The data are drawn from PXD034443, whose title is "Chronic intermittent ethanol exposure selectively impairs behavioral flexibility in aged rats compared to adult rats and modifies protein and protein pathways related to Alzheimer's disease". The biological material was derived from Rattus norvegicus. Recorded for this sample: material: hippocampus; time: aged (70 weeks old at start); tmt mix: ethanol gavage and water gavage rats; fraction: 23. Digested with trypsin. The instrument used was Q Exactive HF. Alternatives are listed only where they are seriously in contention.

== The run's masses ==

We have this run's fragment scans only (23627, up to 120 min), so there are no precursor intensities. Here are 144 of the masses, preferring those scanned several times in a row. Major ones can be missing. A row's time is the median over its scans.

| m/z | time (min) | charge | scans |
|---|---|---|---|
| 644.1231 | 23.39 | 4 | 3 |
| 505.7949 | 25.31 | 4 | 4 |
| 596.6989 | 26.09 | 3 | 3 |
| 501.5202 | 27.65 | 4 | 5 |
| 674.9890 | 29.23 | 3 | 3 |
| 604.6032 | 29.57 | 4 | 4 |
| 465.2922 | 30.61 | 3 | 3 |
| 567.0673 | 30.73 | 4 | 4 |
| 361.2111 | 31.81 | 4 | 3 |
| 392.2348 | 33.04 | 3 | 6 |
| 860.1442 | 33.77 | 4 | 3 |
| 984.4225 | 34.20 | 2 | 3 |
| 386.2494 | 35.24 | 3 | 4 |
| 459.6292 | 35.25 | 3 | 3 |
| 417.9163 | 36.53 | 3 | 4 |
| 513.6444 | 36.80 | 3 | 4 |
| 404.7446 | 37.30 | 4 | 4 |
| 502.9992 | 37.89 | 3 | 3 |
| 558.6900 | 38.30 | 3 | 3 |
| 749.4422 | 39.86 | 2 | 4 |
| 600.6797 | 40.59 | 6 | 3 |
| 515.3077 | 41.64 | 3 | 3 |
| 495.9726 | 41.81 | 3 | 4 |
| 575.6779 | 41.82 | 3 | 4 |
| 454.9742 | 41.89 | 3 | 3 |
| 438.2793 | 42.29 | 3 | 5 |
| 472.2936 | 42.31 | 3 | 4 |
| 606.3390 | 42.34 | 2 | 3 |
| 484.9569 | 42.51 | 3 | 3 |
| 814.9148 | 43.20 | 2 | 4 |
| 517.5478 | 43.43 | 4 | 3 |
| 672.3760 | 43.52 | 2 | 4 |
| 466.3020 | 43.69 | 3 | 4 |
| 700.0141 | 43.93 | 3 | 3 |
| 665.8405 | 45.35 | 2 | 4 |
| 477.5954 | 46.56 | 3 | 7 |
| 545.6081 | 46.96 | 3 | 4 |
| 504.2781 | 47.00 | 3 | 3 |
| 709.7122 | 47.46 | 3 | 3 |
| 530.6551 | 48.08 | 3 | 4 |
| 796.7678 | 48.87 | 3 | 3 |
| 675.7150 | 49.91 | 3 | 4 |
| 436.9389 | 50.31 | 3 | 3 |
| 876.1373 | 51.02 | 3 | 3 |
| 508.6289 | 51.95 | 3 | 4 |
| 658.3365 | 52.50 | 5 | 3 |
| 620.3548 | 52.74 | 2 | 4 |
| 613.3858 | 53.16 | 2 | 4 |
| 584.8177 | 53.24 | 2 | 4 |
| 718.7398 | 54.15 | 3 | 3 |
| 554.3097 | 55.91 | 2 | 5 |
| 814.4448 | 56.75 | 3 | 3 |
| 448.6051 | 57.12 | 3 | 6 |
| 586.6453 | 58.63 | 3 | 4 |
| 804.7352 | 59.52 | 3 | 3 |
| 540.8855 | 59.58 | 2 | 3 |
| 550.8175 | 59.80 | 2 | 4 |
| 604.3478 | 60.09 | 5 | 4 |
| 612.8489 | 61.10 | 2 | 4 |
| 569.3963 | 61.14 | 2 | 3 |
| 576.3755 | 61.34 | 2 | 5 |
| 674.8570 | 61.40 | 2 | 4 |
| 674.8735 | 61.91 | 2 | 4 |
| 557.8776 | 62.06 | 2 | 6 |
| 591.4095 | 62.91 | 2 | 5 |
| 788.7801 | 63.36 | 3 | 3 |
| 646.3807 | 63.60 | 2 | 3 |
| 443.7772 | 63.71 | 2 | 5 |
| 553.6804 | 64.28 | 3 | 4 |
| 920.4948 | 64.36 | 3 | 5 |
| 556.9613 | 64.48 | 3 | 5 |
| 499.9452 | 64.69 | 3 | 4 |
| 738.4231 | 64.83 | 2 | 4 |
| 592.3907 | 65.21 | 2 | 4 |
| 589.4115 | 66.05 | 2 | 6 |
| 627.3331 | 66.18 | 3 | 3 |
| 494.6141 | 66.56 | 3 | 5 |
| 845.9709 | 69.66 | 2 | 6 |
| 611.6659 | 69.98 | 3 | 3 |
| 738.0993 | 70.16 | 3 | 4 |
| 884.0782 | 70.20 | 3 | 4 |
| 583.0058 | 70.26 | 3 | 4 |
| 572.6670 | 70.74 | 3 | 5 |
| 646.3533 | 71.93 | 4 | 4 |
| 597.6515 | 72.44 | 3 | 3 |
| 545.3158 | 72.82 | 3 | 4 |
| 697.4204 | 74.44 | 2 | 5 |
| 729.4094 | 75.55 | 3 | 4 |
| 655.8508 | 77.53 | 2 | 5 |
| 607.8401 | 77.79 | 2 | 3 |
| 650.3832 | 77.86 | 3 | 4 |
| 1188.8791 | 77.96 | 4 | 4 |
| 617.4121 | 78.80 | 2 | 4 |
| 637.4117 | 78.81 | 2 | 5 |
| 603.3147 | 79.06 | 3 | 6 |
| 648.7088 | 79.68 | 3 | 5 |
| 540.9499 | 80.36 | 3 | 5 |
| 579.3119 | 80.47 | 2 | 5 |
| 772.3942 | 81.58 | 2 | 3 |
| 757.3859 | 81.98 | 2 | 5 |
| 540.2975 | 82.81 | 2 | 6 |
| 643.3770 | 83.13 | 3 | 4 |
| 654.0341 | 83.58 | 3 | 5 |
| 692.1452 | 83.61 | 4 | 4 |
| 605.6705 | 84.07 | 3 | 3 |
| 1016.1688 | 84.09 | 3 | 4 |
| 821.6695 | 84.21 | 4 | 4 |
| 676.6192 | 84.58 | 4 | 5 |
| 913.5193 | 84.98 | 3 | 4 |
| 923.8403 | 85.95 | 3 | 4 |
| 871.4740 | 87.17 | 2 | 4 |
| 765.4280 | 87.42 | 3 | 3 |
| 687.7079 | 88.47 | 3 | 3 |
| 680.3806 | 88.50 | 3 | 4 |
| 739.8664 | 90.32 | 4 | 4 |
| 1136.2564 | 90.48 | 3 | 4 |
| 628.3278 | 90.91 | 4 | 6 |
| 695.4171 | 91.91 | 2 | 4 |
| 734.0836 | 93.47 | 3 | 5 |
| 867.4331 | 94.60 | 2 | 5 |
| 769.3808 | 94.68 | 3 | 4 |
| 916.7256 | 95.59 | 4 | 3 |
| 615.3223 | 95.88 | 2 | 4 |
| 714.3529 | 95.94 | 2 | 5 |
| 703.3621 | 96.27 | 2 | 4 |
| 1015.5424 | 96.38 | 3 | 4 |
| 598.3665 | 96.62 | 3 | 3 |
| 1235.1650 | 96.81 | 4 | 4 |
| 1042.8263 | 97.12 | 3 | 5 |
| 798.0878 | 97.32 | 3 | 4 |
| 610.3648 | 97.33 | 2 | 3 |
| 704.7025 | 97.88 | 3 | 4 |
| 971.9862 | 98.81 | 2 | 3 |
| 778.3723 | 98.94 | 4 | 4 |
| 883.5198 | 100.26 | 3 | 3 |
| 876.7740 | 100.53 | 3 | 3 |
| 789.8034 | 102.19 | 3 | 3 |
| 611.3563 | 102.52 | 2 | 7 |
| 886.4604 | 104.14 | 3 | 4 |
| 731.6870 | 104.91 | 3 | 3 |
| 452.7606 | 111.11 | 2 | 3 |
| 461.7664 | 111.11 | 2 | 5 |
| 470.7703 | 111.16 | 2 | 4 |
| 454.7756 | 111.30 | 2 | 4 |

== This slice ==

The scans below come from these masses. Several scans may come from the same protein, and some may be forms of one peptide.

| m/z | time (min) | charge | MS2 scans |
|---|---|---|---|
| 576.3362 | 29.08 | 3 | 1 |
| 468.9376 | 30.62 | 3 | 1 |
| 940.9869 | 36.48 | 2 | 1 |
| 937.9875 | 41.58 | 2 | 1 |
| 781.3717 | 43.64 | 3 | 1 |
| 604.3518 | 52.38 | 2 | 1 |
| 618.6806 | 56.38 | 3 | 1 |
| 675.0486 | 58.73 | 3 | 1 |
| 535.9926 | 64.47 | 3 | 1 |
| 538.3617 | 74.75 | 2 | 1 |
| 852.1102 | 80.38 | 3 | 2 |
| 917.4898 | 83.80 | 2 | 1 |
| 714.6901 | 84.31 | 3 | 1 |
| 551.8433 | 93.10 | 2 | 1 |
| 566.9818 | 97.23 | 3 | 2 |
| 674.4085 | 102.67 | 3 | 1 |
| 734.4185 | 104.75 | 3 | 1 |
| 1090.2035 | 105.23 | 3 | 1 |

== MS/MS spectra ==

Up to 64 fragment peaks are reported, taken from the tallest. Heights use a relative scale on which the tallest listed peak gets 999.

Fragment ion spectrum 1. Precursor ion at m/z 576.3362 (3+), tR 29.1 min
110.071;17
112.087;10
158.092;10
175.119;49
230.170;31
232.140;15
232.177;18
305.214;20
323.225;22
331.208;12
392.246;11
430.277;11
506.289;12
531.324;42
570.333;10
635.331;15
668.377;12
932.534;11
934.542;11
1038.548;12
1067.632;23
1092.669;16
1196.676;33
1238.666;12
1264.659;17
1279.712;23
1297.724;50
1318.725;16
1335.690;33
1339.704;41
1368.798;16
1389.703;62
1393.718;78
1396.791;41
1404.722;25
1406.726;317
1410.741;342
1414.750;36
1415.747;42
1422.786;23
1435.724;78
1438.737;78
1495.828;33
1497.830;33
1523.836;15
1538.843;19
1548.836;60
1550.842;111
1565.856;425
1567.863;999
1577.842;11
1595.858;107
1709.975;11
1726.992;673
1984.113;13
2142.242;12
Putative peptide: [+304.2071]-SNEK[+304.2071]ETVVGR - strong
Source protein: Cation-dependent mannose-6-phosphate receptor (M6pr, Q6AY20)
Peak annotations: 112.087 (R-NH3 immonium), 158.092 (y1-NH3), 175.119 (y1), 232.140 (y2), 305.214 (tag ion), 331.208 (y3), 392.246 (b1), 430.277 (y4), 506.289 (b2), 531.324 (y5), 570.333 (prec-H2O(3+)), 635.331 (b3), 668.377 (y9(2+)), 1067.632 (b4), 1092.669 (y7), 1196.676 (b5), 1279.712 (b6-H2O), 1297.724 (b6), 1318.725 (y9-NH3), 1368.798 (a7), 1396.791 (b7), 1726.992 (prec)

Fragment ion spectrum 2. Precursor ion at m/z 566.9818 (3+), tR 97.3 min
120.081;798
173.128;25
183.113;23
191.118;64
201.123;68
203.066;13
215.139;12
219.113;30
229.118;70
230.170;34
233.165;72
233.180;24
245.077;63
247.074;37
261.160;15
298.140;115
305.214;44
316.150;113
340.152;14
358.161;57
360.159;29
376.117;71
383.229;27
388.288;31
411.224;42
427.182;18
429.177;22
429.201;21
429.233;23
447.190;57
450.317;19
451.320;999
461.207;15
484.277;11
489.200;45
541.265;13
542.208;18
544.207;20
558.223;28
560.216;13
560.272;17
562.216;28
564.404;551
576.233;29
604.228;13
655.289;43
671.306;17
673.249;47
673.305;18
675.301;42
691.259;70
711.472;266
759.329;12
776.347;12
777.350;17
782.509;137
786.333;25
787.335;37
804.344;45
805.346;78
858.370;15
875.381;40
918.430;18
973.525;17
Putative peptide: none found

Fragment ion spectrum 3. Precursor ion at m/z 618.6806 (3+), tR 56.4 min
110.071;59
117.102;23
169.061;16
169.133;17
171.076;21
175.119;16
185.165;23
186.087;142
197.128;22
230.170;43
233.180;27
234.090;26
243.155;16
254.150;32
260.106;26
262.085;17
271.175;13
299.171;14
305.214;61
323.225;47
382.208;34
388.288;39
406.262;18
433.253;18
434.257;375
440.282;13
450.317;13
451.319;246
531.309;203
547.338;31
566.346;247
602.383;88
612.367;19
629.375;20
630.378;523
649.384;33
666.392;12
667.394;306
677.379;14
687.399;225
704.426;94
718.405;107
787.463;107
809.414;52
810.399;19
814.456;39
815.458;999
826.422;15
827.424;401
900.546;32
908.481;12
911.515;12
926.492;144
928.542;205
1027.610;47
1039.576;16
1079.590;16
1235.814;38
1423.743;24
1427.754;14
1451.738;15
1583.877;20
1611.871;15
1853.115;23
Putative peptide: [+304.2071]-EPVGQIVC[+57.0215]TDK[+304.2071] - very strong
Source protein: WD repeat and FYVE domain-containing protein 3 (Wdfy3, A0A8I6A7K7)
Peak annotations: 169.133 (internal-PV-CO), 186.087 (internal-GQ), 197.128 (internal-PV), 234.090 (internal-C[+57.0215]T-CO), 254.150 (internal-PVG), 260.106 (internal-VC[+57.0215]), 262.085 (internal-C[+57.0215]T), 299.171 (internal-GQI), 305.214 (tag ion), 382.208 (internal-PVGQ), 406.262 (a1), 434.257 (b1), 451.319 (y1), 531.309 (b2), 566.346 (y2), 602.383 (a3), 612.367 (b3-H2O), 630.378 (b3), 649.384 (y3-H2O), 667.394 (y3), 687.399 (b4), 787.463 (a5), 809.414 (y4-H2O), 810.399 (y4-NH3), 815.458 (b5), 827.424 (y4), 900.546 (a6), 908.481 (y5-H2O), 911.515 (b6-NH3), 926.492 (y5), 928.542 (b6), 1027.610 (b7), 1039.576 (y6)

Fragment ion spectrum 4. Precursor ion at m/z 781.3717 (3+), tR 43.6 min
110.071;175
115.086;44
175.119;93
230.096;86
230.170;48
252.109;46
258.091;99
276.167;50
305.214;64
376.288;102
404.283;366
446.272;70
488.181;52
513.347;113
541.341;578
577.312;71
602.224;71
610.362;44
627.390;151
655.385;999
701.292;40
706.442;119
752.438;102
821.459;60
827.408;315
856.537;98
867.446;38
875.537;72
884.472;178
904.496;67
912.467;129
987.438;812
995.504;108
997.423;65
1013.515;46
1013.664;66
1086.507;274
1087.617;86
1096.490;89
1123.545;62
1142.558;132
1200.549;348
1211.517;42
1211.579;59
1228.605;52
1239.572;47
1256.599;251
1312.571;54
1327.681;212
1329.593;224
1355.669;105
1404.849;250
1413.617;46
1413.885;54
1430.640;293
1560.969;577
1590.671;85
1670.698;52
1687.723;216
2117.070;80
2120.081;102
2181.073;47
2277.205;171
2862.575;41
Putative peptide: [+304.2071]-VHNPC[+57.0215]TENVC[+57.0215]YSMAVTR - very strong
Source protein: Signal-induced proliferation-associated 1 like 3 (Sipa1l3, F1LYG2)
Peak annotations: 110.071 (H immonium), 175.119 (y1), 230.096 (internal-PC[+57.0215]-CO), 252.109 (internal-HN), 258.091 (internal-PC[+57.0215]), 276.167 (y2), 305.214 (tag ion), 376.288 (a1), 404.283 (b1), 446.272 (y4), 488.181 (internal-PC[+57.0215]TE), 513.347 (a2), 541.341 (b2), 577.312 (y5), 602.224 (internal-PC[+57.0215]TEN), 627.390 (a3), 655.385 (b3), 701.292 (internal-PC[+57.0215]TENV), 752.438 (b4), 827.408 (y7), 884.472 (a5), 912.467 (b5), 987.438 (y8), 995.504 (b6-H2O), 1013.515 (b6), 1086.507 (y9), 1142.558 (b7), 1200.549 (y10), 1228.605 (a8), 1239.572 (b8-NH3), 1256.599 (b8), 1312.571 (y11-NH3), 1327.681 (a9), 1329.593 (y11), 1355.669 (b9), 1413.617 (y12-NH3), 1430.640 (y12), 1590.671 (y13), 1670.698 (y14-NH3), 1687.723 (y14)

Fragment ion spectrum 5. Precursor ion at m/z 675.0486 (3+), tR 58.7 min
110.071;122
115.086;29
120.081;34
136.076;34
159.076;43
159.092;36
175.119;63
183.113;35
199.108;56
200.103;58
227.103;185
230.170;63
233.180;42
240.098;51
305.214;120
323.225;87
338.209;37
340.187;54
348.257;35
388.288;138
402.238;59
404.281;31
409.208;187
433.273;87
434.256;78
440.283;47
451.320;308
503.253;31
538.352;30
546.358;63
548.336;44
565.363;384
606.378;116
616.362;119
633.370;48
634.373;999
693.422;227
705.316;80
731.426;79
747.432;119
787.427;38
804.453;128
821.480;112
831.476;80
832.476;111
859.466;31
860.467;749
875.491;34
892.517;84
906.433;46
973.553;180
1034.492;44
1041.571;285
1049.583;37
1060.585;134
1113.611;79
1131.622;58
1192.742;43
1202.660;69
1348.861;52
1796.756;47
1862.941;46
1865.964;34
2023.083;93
Putative peptide: [+304.2071]-ESLPELSAAQQNK[+304.2071] - very strong
Source protein: COP9 (Constitutive photomorphogenic) homolog, subunit 7b (Arabidopsis thaliana) (Predicted), isoform CRA_b (Cops7b, A6JWJ3)
Peak annotations: 159.076 (internal-SA), 199.108 (internal-PE-CO), 200.103 (internal-AQ), 227.103 (internal-PE), 305.214 (tag ion), 340.187 (internal-LPE), 434.256 (b1), 451.320 (y1), 548.336 (y2-NH3), 565.363 (y2), 606.378 (a3), 616.362 (b3-H2O), 634.373 (b3), 693.422 (y3), 731.426 (b4), 804.453 (y4-NH3), 821.480 (y4), 832.476 (a5), 860.467 (b5), 875.491 (y5-NH3), 892.517 (y5), 973.553 (b6), 1060.585 (b7), 1113.611 (b8-H2O), 1131.622 (b8), 1202.660 (b9)

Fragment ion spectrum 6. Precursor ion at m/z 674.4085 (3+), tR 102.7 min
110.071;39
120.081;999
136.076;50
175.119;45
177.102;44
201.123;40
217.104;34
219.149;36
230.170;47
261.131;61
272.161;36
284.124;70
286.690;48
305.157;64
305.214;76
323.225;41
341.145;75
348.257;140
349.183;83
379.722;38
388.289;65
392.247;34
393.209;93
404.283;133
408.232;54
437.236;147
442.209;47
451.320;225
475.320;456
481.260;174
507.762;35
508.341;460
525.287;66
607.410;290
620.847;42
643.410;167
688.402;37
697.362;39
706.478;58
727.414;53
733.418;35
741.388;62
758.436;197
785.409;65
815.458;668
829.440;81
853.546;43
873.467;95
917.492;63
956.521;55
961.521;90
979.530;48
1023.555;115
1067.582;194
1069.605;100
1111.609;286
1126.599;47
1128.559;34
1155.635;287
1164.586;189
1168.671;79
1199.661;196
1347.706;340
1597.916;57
Putative peptide: TGLLGFVGPGGLVFVVGK[+304.2071] - very strong
Source protein: Disco-interacting protein 2 homolog C (Dip2c, D3ZZB0)
Peak annotations: 120.081 (F immonium), 272.161 (b3), 305.214 (tag ion), 451.320 (y1), 508.341 (y2), 607.410 (y3), 688.402 (b7), 706.478 (y4), 727.414 (b8-H2O), 853.546 (y5), 956.521 (b11), 1069.605 (b12), 1168.671 (b13)

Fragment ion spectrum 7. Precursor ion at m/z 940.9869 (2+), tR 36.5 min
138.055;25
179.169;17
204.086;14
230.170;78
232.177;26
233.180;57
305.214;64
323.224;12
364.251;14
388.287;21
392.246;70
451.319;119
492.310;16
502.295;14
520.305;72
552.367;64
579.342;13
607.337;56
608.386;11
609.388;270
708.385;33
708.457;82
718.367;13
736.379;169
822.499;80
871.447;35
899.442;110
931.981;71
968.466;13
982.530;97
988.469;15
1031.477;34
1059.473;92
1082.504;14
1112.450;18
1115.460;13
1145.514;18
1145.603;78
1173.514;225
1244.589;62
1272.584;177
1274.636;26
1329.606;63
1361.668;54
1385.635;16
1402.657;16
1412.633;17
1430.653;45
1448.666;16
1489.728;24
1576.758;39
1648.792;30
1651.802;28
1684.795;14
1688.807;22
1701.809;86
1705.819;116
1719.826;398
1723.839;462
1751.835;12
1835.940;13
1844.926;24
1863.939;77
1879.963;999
Putative peptide: [+304.2071]-SQSEYC[+57.0215]NVGTK[+304.2071] - very strong
Source protein: WD repeat and FYVE domain-containing protein 3 (Wdfy3, A0A8I6A7K7)
Peak annotations: 305.214 (tag ion), 364.251 (a1), 392.246 (b1), 451.319 (y1), 492.310 (a2), 502.295 (b2-H2O), 520.305 (b2), 552.367 (y2), 579.342 (a3), 607.337 (b3), 609.388 (y3), 708.385 (a4), 708.457 (y4), 718.367 (b4-H2O), 736.379 (b4), 822.499 (y5), 871.447 (a5), 899.442 (b5), 931.981 (prec-H2O(2+)), 982.530 (y6), 1031.477 (a6), 1059.473 (b6), 1145.514 (a7), 1145.603 (y7), 1173.514 (b7), 1244.589 (a8), 1272.584 (b8), 1274.636 (y8), 1329.606 (b9), 1361.668 (y9), 1402.657 (a10), 1412.633 (b10-H2O), 1430.653 (b10), 1489.728 (y10)

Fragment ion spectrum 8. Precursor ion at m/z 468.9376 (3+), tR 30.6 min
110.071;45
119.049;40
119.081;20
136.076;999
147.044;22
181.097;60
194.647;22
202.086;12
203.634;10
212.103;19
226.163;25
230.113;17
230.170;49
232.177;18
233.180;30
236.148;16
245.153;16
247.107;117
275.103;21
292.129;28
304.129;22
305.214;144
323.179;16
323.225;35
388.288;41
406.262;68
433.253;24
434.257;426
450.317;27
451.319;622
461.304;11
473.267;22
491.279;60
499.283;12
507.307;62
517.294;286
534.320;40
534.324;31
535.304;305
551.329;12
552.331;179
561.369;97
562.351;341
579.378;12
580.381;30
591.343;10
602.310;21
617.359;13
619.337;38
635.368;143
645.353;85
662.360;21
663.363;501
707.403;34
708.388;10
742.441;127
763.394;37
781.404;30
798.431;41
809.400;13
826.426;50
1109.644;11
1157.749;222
Putative peptide: no confident match

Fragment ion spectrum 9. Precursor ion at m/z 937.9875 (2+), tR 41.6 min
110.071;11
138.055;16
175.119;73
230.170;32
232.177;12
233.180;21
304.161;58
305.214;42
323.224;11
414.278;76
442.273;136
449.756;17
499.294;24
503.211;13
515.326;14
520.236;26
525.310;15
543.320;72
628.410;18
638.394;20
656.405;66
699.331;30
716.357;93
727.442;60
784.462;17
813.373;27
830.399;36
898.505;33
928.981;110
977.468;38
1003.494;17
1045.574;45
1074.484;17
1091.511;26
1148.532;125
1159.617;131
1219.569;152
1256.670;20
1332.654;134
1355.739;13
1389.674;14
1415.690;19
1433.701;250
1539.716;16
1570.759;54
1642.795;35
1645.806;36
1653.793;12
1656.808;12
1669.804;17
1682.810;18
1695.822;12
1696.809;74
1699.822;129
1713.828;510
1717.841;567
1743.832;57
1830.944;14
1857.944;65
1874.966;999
Putative peptide: [+304.2071]-HTLAGNFNPVSEER - very strong
Source protein: Cation-dependent mannose-6-phosphate receptor (M6pr, Q6AY20)
Peak annotations: 110.071 (H immonium), 175.119 (y1), 304.161 (y2), 305.214 (tag ion), 414.278 (a1), 442.273 (b1), 503.211 (y4-NH3), 515.326 (a2), 520.236 (y4), 525.310 (b2-H2O), 543.320 (b2), 628.410 (a3), 638.394 (b3-H2O), 656.405 (b3), 699.331 (y6-NH3), 716.357 (y6), 727.442 (b4), 784.462 (b5), 813.373 (y7-NH3), 830.399 (y7), 898.505 (b6), 928.981 (prec-H2O(2+)), 977.468 (y8), 1045.574 (b7), 1074.484 (y9-NH3), 1091.511 (y9), 1148.532 (y10), 1159.617 (b8), 1219.569 (y11), 1256.670 (b9), 1332.654 (y12), 1355.739 (b10), 1415.690 (y13-H2O), 1433.701 (y13), 1874.966 (prec)

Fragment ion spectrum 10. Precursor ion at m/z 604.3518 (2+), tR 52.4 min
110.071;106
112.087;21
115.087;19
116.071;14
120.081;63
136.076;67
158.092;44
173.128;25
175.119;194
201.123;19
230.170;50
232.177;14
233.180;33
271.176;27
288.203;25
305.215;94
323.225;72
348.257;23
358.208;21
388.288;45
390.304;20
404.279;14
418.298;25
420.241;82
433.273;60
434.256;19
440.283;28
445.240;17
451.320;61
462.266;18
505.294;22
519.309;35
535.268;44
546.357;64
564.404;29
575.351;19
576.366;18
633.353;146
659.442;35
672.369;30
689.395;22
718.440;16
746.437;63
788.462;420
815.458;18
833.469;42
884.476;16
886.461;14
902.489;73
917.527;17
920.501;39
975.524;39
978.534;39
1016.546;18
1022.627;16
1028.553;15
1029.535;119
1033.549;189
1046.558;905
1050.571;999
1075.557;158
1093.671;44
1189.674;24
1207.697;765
Putative peptide: [+304.2071]-DVNLSSLR - very strong
Source protein: Disco-interacting protein 2 homolog C (Dip2c, D3ZZB0)
Peak annotations: 112.087 (R-NH3 immonium), 158.092 (y1-NH3), 175.119 (y1), 271.176 (y2-NH3), 288.203 (y2), 305.215 (tag ion), 358.208 (y3-NH3), 420.241 (b1), 445.240 (y4-NH3), 462.266 (y4), 519.309 (b2), 575.351 (y5), 633.353 (b3), 672.369 (y6-NH3), 689.395 (y6), 718.440 (a4), 746.437 (b4), 788.462 (y7), 815.458 (b5-H2O), 833.469 (b5), 902.489 (b6-H2O), 920.501 (b6), 1207.697 (prec)

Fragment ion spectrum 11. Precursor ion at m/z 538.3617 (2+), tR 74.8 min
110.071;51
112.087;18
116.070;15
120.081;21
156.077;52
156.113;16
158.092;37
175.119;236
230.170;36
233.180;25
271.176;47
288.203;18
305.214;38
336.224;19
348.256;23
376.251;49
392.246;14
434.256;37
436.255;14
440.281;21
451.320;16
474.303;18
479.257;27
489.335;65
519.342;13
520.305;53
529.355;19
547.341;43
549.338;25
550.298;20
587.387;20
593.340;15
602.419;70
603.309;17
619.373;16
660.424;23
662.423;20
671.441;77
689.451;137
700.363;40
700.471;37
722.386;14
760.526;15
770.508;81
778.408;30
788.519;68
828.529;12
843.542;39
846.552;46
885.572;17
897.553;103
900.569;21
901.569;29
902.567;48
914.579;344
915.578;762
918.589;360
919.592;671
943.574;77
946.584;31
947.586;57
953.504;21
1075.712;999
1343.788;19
Putative peptide: [+304.2071]-ALLSVLR - very strong
Source protein: WD repeat and FYVE domain-containing protein 3 (Wdfy3, A0A8I6A7K7)
Peak annotations: 112.087 (R-NH3 immonium), 158.092 (y1-NH3), 175.119 (y1), 271.176 (y2-NH3), 288.203 (y2), 305.214 (tag ion), 348.256 (a1), 376.251 (b1), 474.303 (y4), 489.335 (b2), 529.355 (prec-H2O(2+)), 587.387 (y5), 602.419 (b3), 671.441 (b4-H2O), 689.451 (b4), 700.471 (y6), 760.526 (a5), 770.508 (b5-H2O), 788.519 (b5), 1075.712 (prec)

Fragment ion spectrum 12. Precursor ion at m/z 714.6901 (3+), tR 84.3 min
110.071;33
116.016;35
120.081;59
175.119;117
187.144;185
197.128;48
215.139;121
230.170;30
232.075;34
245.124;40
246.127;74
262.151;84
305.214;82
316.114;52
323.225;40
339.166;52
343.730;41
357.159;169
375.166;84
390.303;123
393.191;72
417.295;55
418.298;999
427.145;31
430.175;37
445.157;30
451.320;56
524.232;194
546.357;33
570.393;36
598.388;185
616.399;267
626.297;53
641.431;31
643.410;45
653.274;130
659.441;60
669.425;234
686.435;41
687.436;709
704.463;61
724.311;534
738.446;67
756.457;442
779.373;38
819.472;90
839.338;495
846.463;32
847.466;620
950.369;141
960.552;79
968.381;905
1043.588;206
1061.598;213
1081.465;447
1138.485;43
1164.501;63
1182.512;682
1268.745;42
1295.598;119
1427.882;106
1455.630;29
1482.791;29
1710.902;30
Putative peptide: [+304.2071]-IPTAC[+57.0215]ITIEDAEMMSR - very strong
Source protein: Carboxypeptidase Q (Cpq, Q6IRK9)
Peak annotations: 175.119 (y1), 187.144 (internal-IT-CO), 197.128 (internal-IT-H2O), 215.139 (internal-IT), 232.075 (internal-AC[+57.0215]), 245.124 (y2-NH3), 262.151 (y2), 305.214 (tag ion), 316.114 (internal-EDA), 390.303 (a1), 393.191 (y3), 418.298 (b1), 430.175 (internal-PTAC[+57.0215]), 445.157 (internal-EDAE), 524.232 (y4), 598.388 (b3-H2O), 616.399 (b3), 653.274 (y5), 659.441 (a4), 669.425 (b4-H2O), 687.436 (b4), 724.311 (y6), 819.472 (a5), 839.338 (y7), 847.466 (b5), 950.369 (y8-H2O), 960.552 (b6), 968.381 (y8), 1043.588 (b7-H2O), 1061.598 (b7), 1081.465 (y9), 1164.501 (y10-H2O), 1182.512 (y10), 1295.598 (y11), 1455.630 (y12)

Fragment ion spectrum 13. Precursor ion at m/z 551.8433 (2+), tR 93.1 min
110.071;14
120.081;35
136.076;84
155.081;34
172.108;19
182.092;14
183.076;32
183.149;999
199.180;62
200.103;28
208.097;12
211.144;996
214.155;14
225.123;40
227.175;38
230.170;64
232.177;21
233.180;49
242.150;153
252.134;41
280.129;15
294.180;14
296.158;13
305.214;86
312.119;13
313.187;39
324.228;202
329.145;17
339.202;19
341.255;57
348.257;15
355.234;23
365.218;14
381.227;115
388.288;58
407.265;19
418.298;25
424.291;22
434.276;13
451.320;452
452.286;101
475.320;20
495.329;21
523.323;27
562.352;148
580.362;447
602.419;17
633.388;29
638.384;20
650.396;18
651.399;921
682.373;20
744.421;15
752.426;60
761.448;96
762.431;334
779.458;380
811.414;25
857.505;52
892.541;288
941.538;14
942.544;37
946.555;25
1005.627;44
Putative peptide: IIPGAAEK[+304.2071] - strong
Source protein: Septin-2 (Septin2, Q91Y81)
Peak annotations: 155.081 (internal-PG), 183.149 (internal-IP-CO), 199.180 (a2), 200.103 (internal-GAA), 211.144 (internal-IP), 227.175 (b2), 305.214 (tag ion), 324.228 (b3), 329.145 (internal-GAAE), 339.202 (internal-IPGA), 381.227 (y5-H2O(2+)), 424.291 (a5), 434.276 (b5-H2O), 451.320 (y1), 452.286 (b5), 495.329 (a6), 523.323 (b6), 562.352 (y2-H2O), 580.362 (y2), 633.388 (y3-H2O), 651.399 (y3), 761.448 (y5-H2O), 762.431 (y5-NH3), 779.458 (y5)

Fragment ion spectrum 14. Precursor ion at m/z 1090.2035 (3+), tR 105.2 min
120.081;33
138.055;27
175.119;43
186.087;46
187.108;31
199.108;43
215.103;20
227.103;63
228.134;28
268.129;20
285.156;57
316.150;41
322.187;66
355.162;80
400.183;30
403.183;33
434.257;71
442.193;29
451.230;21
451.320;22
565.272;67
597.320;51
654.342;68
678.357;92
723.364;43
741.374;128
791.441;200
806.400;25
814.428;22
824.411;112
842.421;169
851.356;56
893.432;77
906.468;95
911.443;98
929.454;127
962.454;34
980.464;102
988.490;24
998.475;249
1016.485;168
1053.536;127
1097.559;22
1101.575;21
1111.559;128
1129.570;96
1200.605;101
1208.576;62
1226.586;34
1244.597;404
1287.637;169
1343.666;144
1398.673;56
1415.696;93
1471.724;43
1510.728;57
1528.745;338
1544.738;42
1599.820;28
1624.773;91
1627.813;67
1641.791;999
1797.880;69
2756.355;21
Putative peptide: [+304.2071]-EYGSTSSIDVQGVPEQSFFDILNEFR - very strong
Source protein: Signal-induced proliferation-associated 1 like 3 (Sipa1l3, F1LYG2)
Peak annotations: 120.081 (F immonium), 175.119 (y1), 186.087 (internal-QG), 187.108 (internal-DV-CO), 199.108 (internal-PE-CO), 215.103 (internal-DV), 227.103 (internal-PE), 228.134 (internal-VQ), 285.156 (internal-VQG), 316.150 (internal-SID), 322.187 (y2), 355.162 (internal-PEQ), 400.183 (internal-DVQG), 403.183 (internal-SSID), 434.257 (b1), 442.193 (internal-PEQS), 451.230 (y3), 565.272 (y4), 597.320 (b2), 654.342 (b3), 678.357 (y5), 723.364 (b4-H2O), 741.374 (b4), 791.441 (y6), 814.428 (a5), 824.411 (b5-H2O), 842.421 (b5), 906.468 (y7), 911.443 (b6-H2O), 929.454 (b6), 988.490 (a7), 998.475 (b7-H2O), 1016.485 (b7), 1053.536 (y8), 1101.575 (a8), 1111.559 (b8-H2O), 1129.570 (b8), 1200.605 (y9), 1226.586 (b9-H2O), 1244.597 (b9), 1287.637 (y10), 1343.666 (b10), 1398.673 (y11-NH3), 1415.696 (y11), 1471.724 (b11), 1510.728 (b12-H2O), 1528.745 (b12), 1544.738 (y12), 1599.820 (a13), 1624.773 (y13-NH3), 1627.813 (b13), 1641.791 (y13), 1797.880 (y15)

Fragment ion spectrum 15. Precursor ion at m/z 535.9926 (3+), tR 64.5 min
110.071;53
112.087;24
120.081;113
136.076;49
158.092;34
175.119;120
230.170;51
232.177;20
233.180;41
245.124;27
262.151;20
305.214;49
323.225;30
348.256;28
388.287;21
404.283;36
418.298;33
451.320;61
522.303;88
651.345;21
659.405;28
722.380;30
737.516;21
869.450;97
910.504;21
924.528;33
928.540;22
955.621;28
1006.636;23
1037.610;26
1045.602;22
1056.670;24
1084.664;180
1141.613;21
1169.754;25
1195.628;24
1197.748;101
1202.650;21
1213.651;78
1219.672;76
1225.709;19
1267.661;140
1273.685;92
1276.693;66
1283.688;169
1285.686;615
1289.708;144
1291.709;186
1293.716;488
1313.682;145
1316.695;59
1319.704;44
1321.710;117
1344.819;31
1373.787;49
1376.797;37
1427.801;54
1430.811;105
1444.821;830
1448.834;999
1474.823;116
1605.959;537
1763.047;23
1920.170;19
Putative peptide: [+304.2071]-K[+304.2071]FAELFSR - strong
Source protein: Signal-induced proliferation-associated 1 like 3 (Sipa1l3, F1LYG2)
Peak annotations: 112.087 (R-NH3 immonium), 120.081 (F immonium), 158.092 (y1-NH3), 175.119 (y1), 245.124 (y2-NH3), 262.151 (y2), 305.214 (tag ion), 522.303 (y4), 651.345 (y5), 722.380 (y6), 737.516 (b1), 869.450 (y7), 955.621 (b3), 1056.670 (a4), 1084.664 (b4), 1169.754 (a5), 1197.748 (b5), 1344.819 (b6), 1605.959 (prec)

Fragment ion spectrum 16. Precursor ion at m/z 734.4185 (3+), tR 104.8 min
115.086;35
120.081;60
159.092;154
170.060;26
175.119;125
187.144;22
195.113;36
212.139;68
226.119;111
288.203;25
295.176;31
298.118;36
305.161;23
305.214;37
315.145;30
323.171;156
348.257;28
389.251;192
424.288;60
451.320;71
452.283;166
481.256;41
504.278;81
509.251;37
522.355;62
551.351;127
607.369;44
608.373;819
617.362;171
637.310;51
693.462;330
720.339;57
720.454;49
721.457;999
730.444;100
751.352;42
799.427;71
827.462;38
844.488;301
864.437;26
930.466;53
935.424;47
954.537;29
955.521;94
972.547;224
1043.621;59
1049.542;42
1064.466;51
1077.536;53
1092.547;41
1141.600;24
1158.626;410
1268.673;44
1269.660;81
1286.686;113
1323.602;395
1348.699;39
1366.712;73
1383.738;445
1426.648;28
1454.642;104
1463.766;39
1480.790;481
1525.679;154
Putative peptide: [+304.2071]-FVGLPPQWQNILDTLR - very strong
Source protein: non-specific serine/threonine protein kinase (Pak6, A0ABK0LCF1)
Peak annotations: 120.081 (F immonium), 159.092 (W immonium), 175.119 (y1), 195.113 (internal-PP), 226.119 (internal-PQ), 288.203 (y2), 305.214 (tag ion), 315.145 (internal-QW), 323.171 (internal-PPQ), 389.251 (y3), 424.288 (a1), 452.283 (b1), 504.278 (y4), 509.251 (internal-PPQW), 551.351 (b2), 608.373 (b3), 617.362 (y5), 637.310 (internal-PPQWQ), 693.462 (a4), 721.457 (b4), 730.444 (y6), 751.352 (internal-PPQWQN), 827.462 (y7-NH3), 844.488 (y7), 954.537 (y8-H2O), 955.521 (y8-NH3), 972.547 (y8), 1043.621 (b7), 1141.600 (y9-NH3), 1158.626 (y9), 1268.673 (y10-H2O), 1269.660 (y10-NH3), 1286.686 (y10), 1366.712 (y11-NH3), 1383.738 (y11), 1463.766 (y12-NH3), 1480.790 (y12)

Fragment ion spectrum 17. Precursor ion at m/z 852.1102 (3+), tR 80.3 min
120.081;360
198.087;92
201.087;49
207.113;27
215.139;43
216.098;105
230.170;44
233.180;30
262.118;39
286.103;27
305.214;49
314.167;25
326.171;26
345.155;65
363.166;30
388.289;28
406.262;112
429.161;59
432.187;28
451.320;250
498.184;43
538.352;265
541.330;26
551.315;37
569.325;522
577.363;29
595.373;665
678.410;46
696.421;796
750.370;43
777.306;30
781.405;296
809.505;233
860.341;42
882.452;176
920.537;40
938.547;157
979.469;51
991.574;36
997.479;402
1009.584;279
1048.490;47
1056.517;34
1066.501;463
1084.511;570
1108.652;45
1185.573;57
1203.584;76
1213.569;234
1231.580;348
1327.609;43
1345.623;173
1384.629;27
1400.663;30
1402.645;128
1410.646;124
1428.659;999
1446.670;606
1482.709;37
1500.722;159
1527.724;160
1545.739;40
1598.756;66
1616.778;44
Putative peptide: [+304.2071]-TYPDTDSFNTVAEITGSK[+304.2071] - very strong
Source protein: Carboxypeptidase Q (Cpq, Q6IRK9)
Peak annotations: 120.081 (F immonium), 198.087 (internal-NT-H2O), 201.087 (internal-AE), 215.139 (internal-IT), 216.098 (internal-NT), 262.118 (internal-FN), 305.214 (tag ion), 345.155 (internal-FNT-H2O), 363.166 (internal-FNT), 406.262 (b1), 429.161 (internal-PDTD), 451.320 (y1), 538.352 (y2), 541.330 (a2), 551.315 (b2-H2O), 569.325 (b2), 577.363 (y3-H2O), 595.373 (y3), 678.410 (y4-H2O), 696.421 (y4), 781.405 (b4), 809.505 (y5), 882.452 (b5), 920.537 (y6-H2O), 938.547 (y6), 979.469 (b6-H2O), 991.574 (y7-H2O), 997.479 (b6), 1009.584 (y7), 1056.517 (a7), 1066.501 (b7-H2O), 1084.511 (b7), 1108.652 (y8), 1203.584 (a8), 1213.569 (b8-H2O), 1231.580 (b8), 1327.609 (b9-H2O), 1345.623 (b9), 1428.659 (b10-H2O), 1446.670 (b10), 1527.724 (b11-H2O), 1545.739 (b11), 1598.756 (b12-H2O), 1616.778 (b12)

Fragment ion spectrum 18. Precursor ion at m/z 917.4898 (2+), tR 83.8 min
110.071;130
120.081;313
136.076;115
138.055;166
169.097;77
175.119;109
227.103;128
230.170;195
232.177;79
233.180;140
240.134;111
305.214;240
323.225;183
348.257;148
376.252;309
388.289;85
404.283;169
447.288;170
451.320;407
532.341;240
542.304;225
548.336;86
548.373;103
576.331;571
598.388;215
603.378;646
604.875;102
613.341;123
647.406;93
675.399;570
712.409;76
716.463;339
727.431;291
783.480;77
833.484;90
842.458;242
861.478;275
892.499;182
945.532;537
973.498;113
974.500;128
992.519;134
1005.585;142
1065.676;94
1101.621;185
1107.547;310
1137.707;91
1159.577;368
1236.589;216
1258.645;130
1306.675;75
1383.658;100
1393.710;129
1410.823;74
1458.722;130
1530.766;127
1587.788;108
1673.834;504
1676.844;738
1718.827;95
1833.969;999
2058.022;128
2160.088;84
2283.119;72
Putative peptide: [+304.2071]-AAEVWMDEFK[+304.2071] - very strong
Source protein: Polypeptide N-acetylgalactosaminyltransferase (Galnt2, D3ZFD2)
Peak annotations: 120.081 (F immonium), 305.214 (tag ion), 348.257 (a1), 376.252 (b1), 447.288 (b2), 451.320 (y1), 548.336 (a3), 576.331 (b3), 598.388 (y2), 647.406 (a4), 675.399 (b4), 727.431 (y3), 833.484 (a5), 842.458 (y4), 861.478 (b5), 973.498 (y5), 974.500 (b6-H2O), 992.519 (b6), 1107.547 (b7), 1159.577 (y6), 1236.589 (b8), 1258.645 (y7), 1383.658 (b9), 1458.722 (y9), 1833.969 (prec)

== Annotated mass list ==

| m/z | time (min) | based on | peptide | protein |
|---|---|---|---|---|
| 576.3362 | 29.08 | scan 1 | [+304.2071]-SNEK[+304.2071]ETVVGR | M6pr |
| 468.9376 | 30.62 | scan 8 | unassigned | - |
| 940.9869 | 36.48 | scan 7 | [+304.2071]-SQSEYC[+57.0215]NVGTK[+304.2071] | Wdfy3 |
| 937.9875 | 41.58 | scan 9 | [+304.2071]-HTLAGNFNPVSEER | M6pr |
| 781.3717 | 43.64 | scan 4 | [+304.2071]-VHNPC[+57.0215]TENVC[+57.0215]YSMAVTR | Sipa1l3 |
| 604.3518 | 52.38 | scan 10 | [+304.2071]-DVNLSSLR | Dip2c |
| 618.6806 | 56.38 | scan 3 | [+304.2071]-EPVGQIVC[+57.0215]TDK[+304.2071] | Wdfy3 |
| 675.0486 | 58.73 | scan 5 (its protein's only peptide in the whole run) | [+304.2071]-ESLPELSAAQQNK[+304.2071] | Cops7b (rests on one peptide) |
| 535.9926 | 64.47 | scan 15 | [+304.2071]-K[+304.2071]FAELFSR | Sipa1l3 |
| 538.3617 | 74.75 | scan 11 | [+304.2071]-ALLSVLR | Wdfy3 |
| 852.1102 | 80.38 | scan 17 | [+304.2071]-TYPDTDSFNTVAEITGSK[+304.2071] | Cpq |
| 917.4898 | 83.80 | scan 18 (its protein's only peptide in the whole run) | [+304.2071]-AAEVWMDEFK[+304.2071] | Galnt2 (rests on one peptide) |
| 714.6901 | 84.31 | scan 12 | [+304.2071]-IPTAC[+57.0215]ITIEDAEMMSR | Cpq |
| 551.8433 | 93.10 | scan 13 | IIPGAAEK[+304.2071] | Septin2 |
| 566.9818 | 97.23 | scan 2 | unassigned | - |
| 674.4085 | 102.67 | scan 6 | TGLLGFVGPGGLVFVVGK[+304.2071] | Dip2c |
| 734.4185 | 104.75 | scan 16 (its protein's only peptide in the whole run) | [+304.2071]-FVGLPPQWQNILDTLR | Pak6 (rests on one peptide) |
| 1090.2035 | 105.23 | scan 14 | [+304.2071]-EYGSTSSIDVQGVPEQSFFDILNEFR | Sipa1l3 |

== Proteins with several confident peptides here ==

- Scans 1 and 9: 2 peptides of Cation-dependent mannose-6-phosphate receptor (M6pr, Q6AY20). These scans cover residues 97-106 and 149-162 of its 278 residues.
- Scans 3, 7 and 11: 3 peptides of WD repeat and FYVE domain-containing protein 3 (Wdfy3, A0A8I6A7K7). These scans cover residues 630-636, 1940-1950 and 3021-3031 of its 3525 residues.
- Scans 4, 14 and 15: 3 peptides of Signal-induced proliferation-associated 1 like 3 (Sipa1l3, F1LYG2). These scans cover residues 195-220, 747-763 and 1764-1771 of its 1776 residues.
- Scans 6 and 10: 2 peptides of Disco-interacting protein 2 homolog C (Dip2c, D3ZZB0). These scans cover residues 664-671 and 831-848 of its 1616 residues.
- Scans 12 and 17: 2 peptides of Carboxypeptidase Q (Cpq, Q6IRK9). These scans cover residues 229-244 and 262-279 of its 472 residues.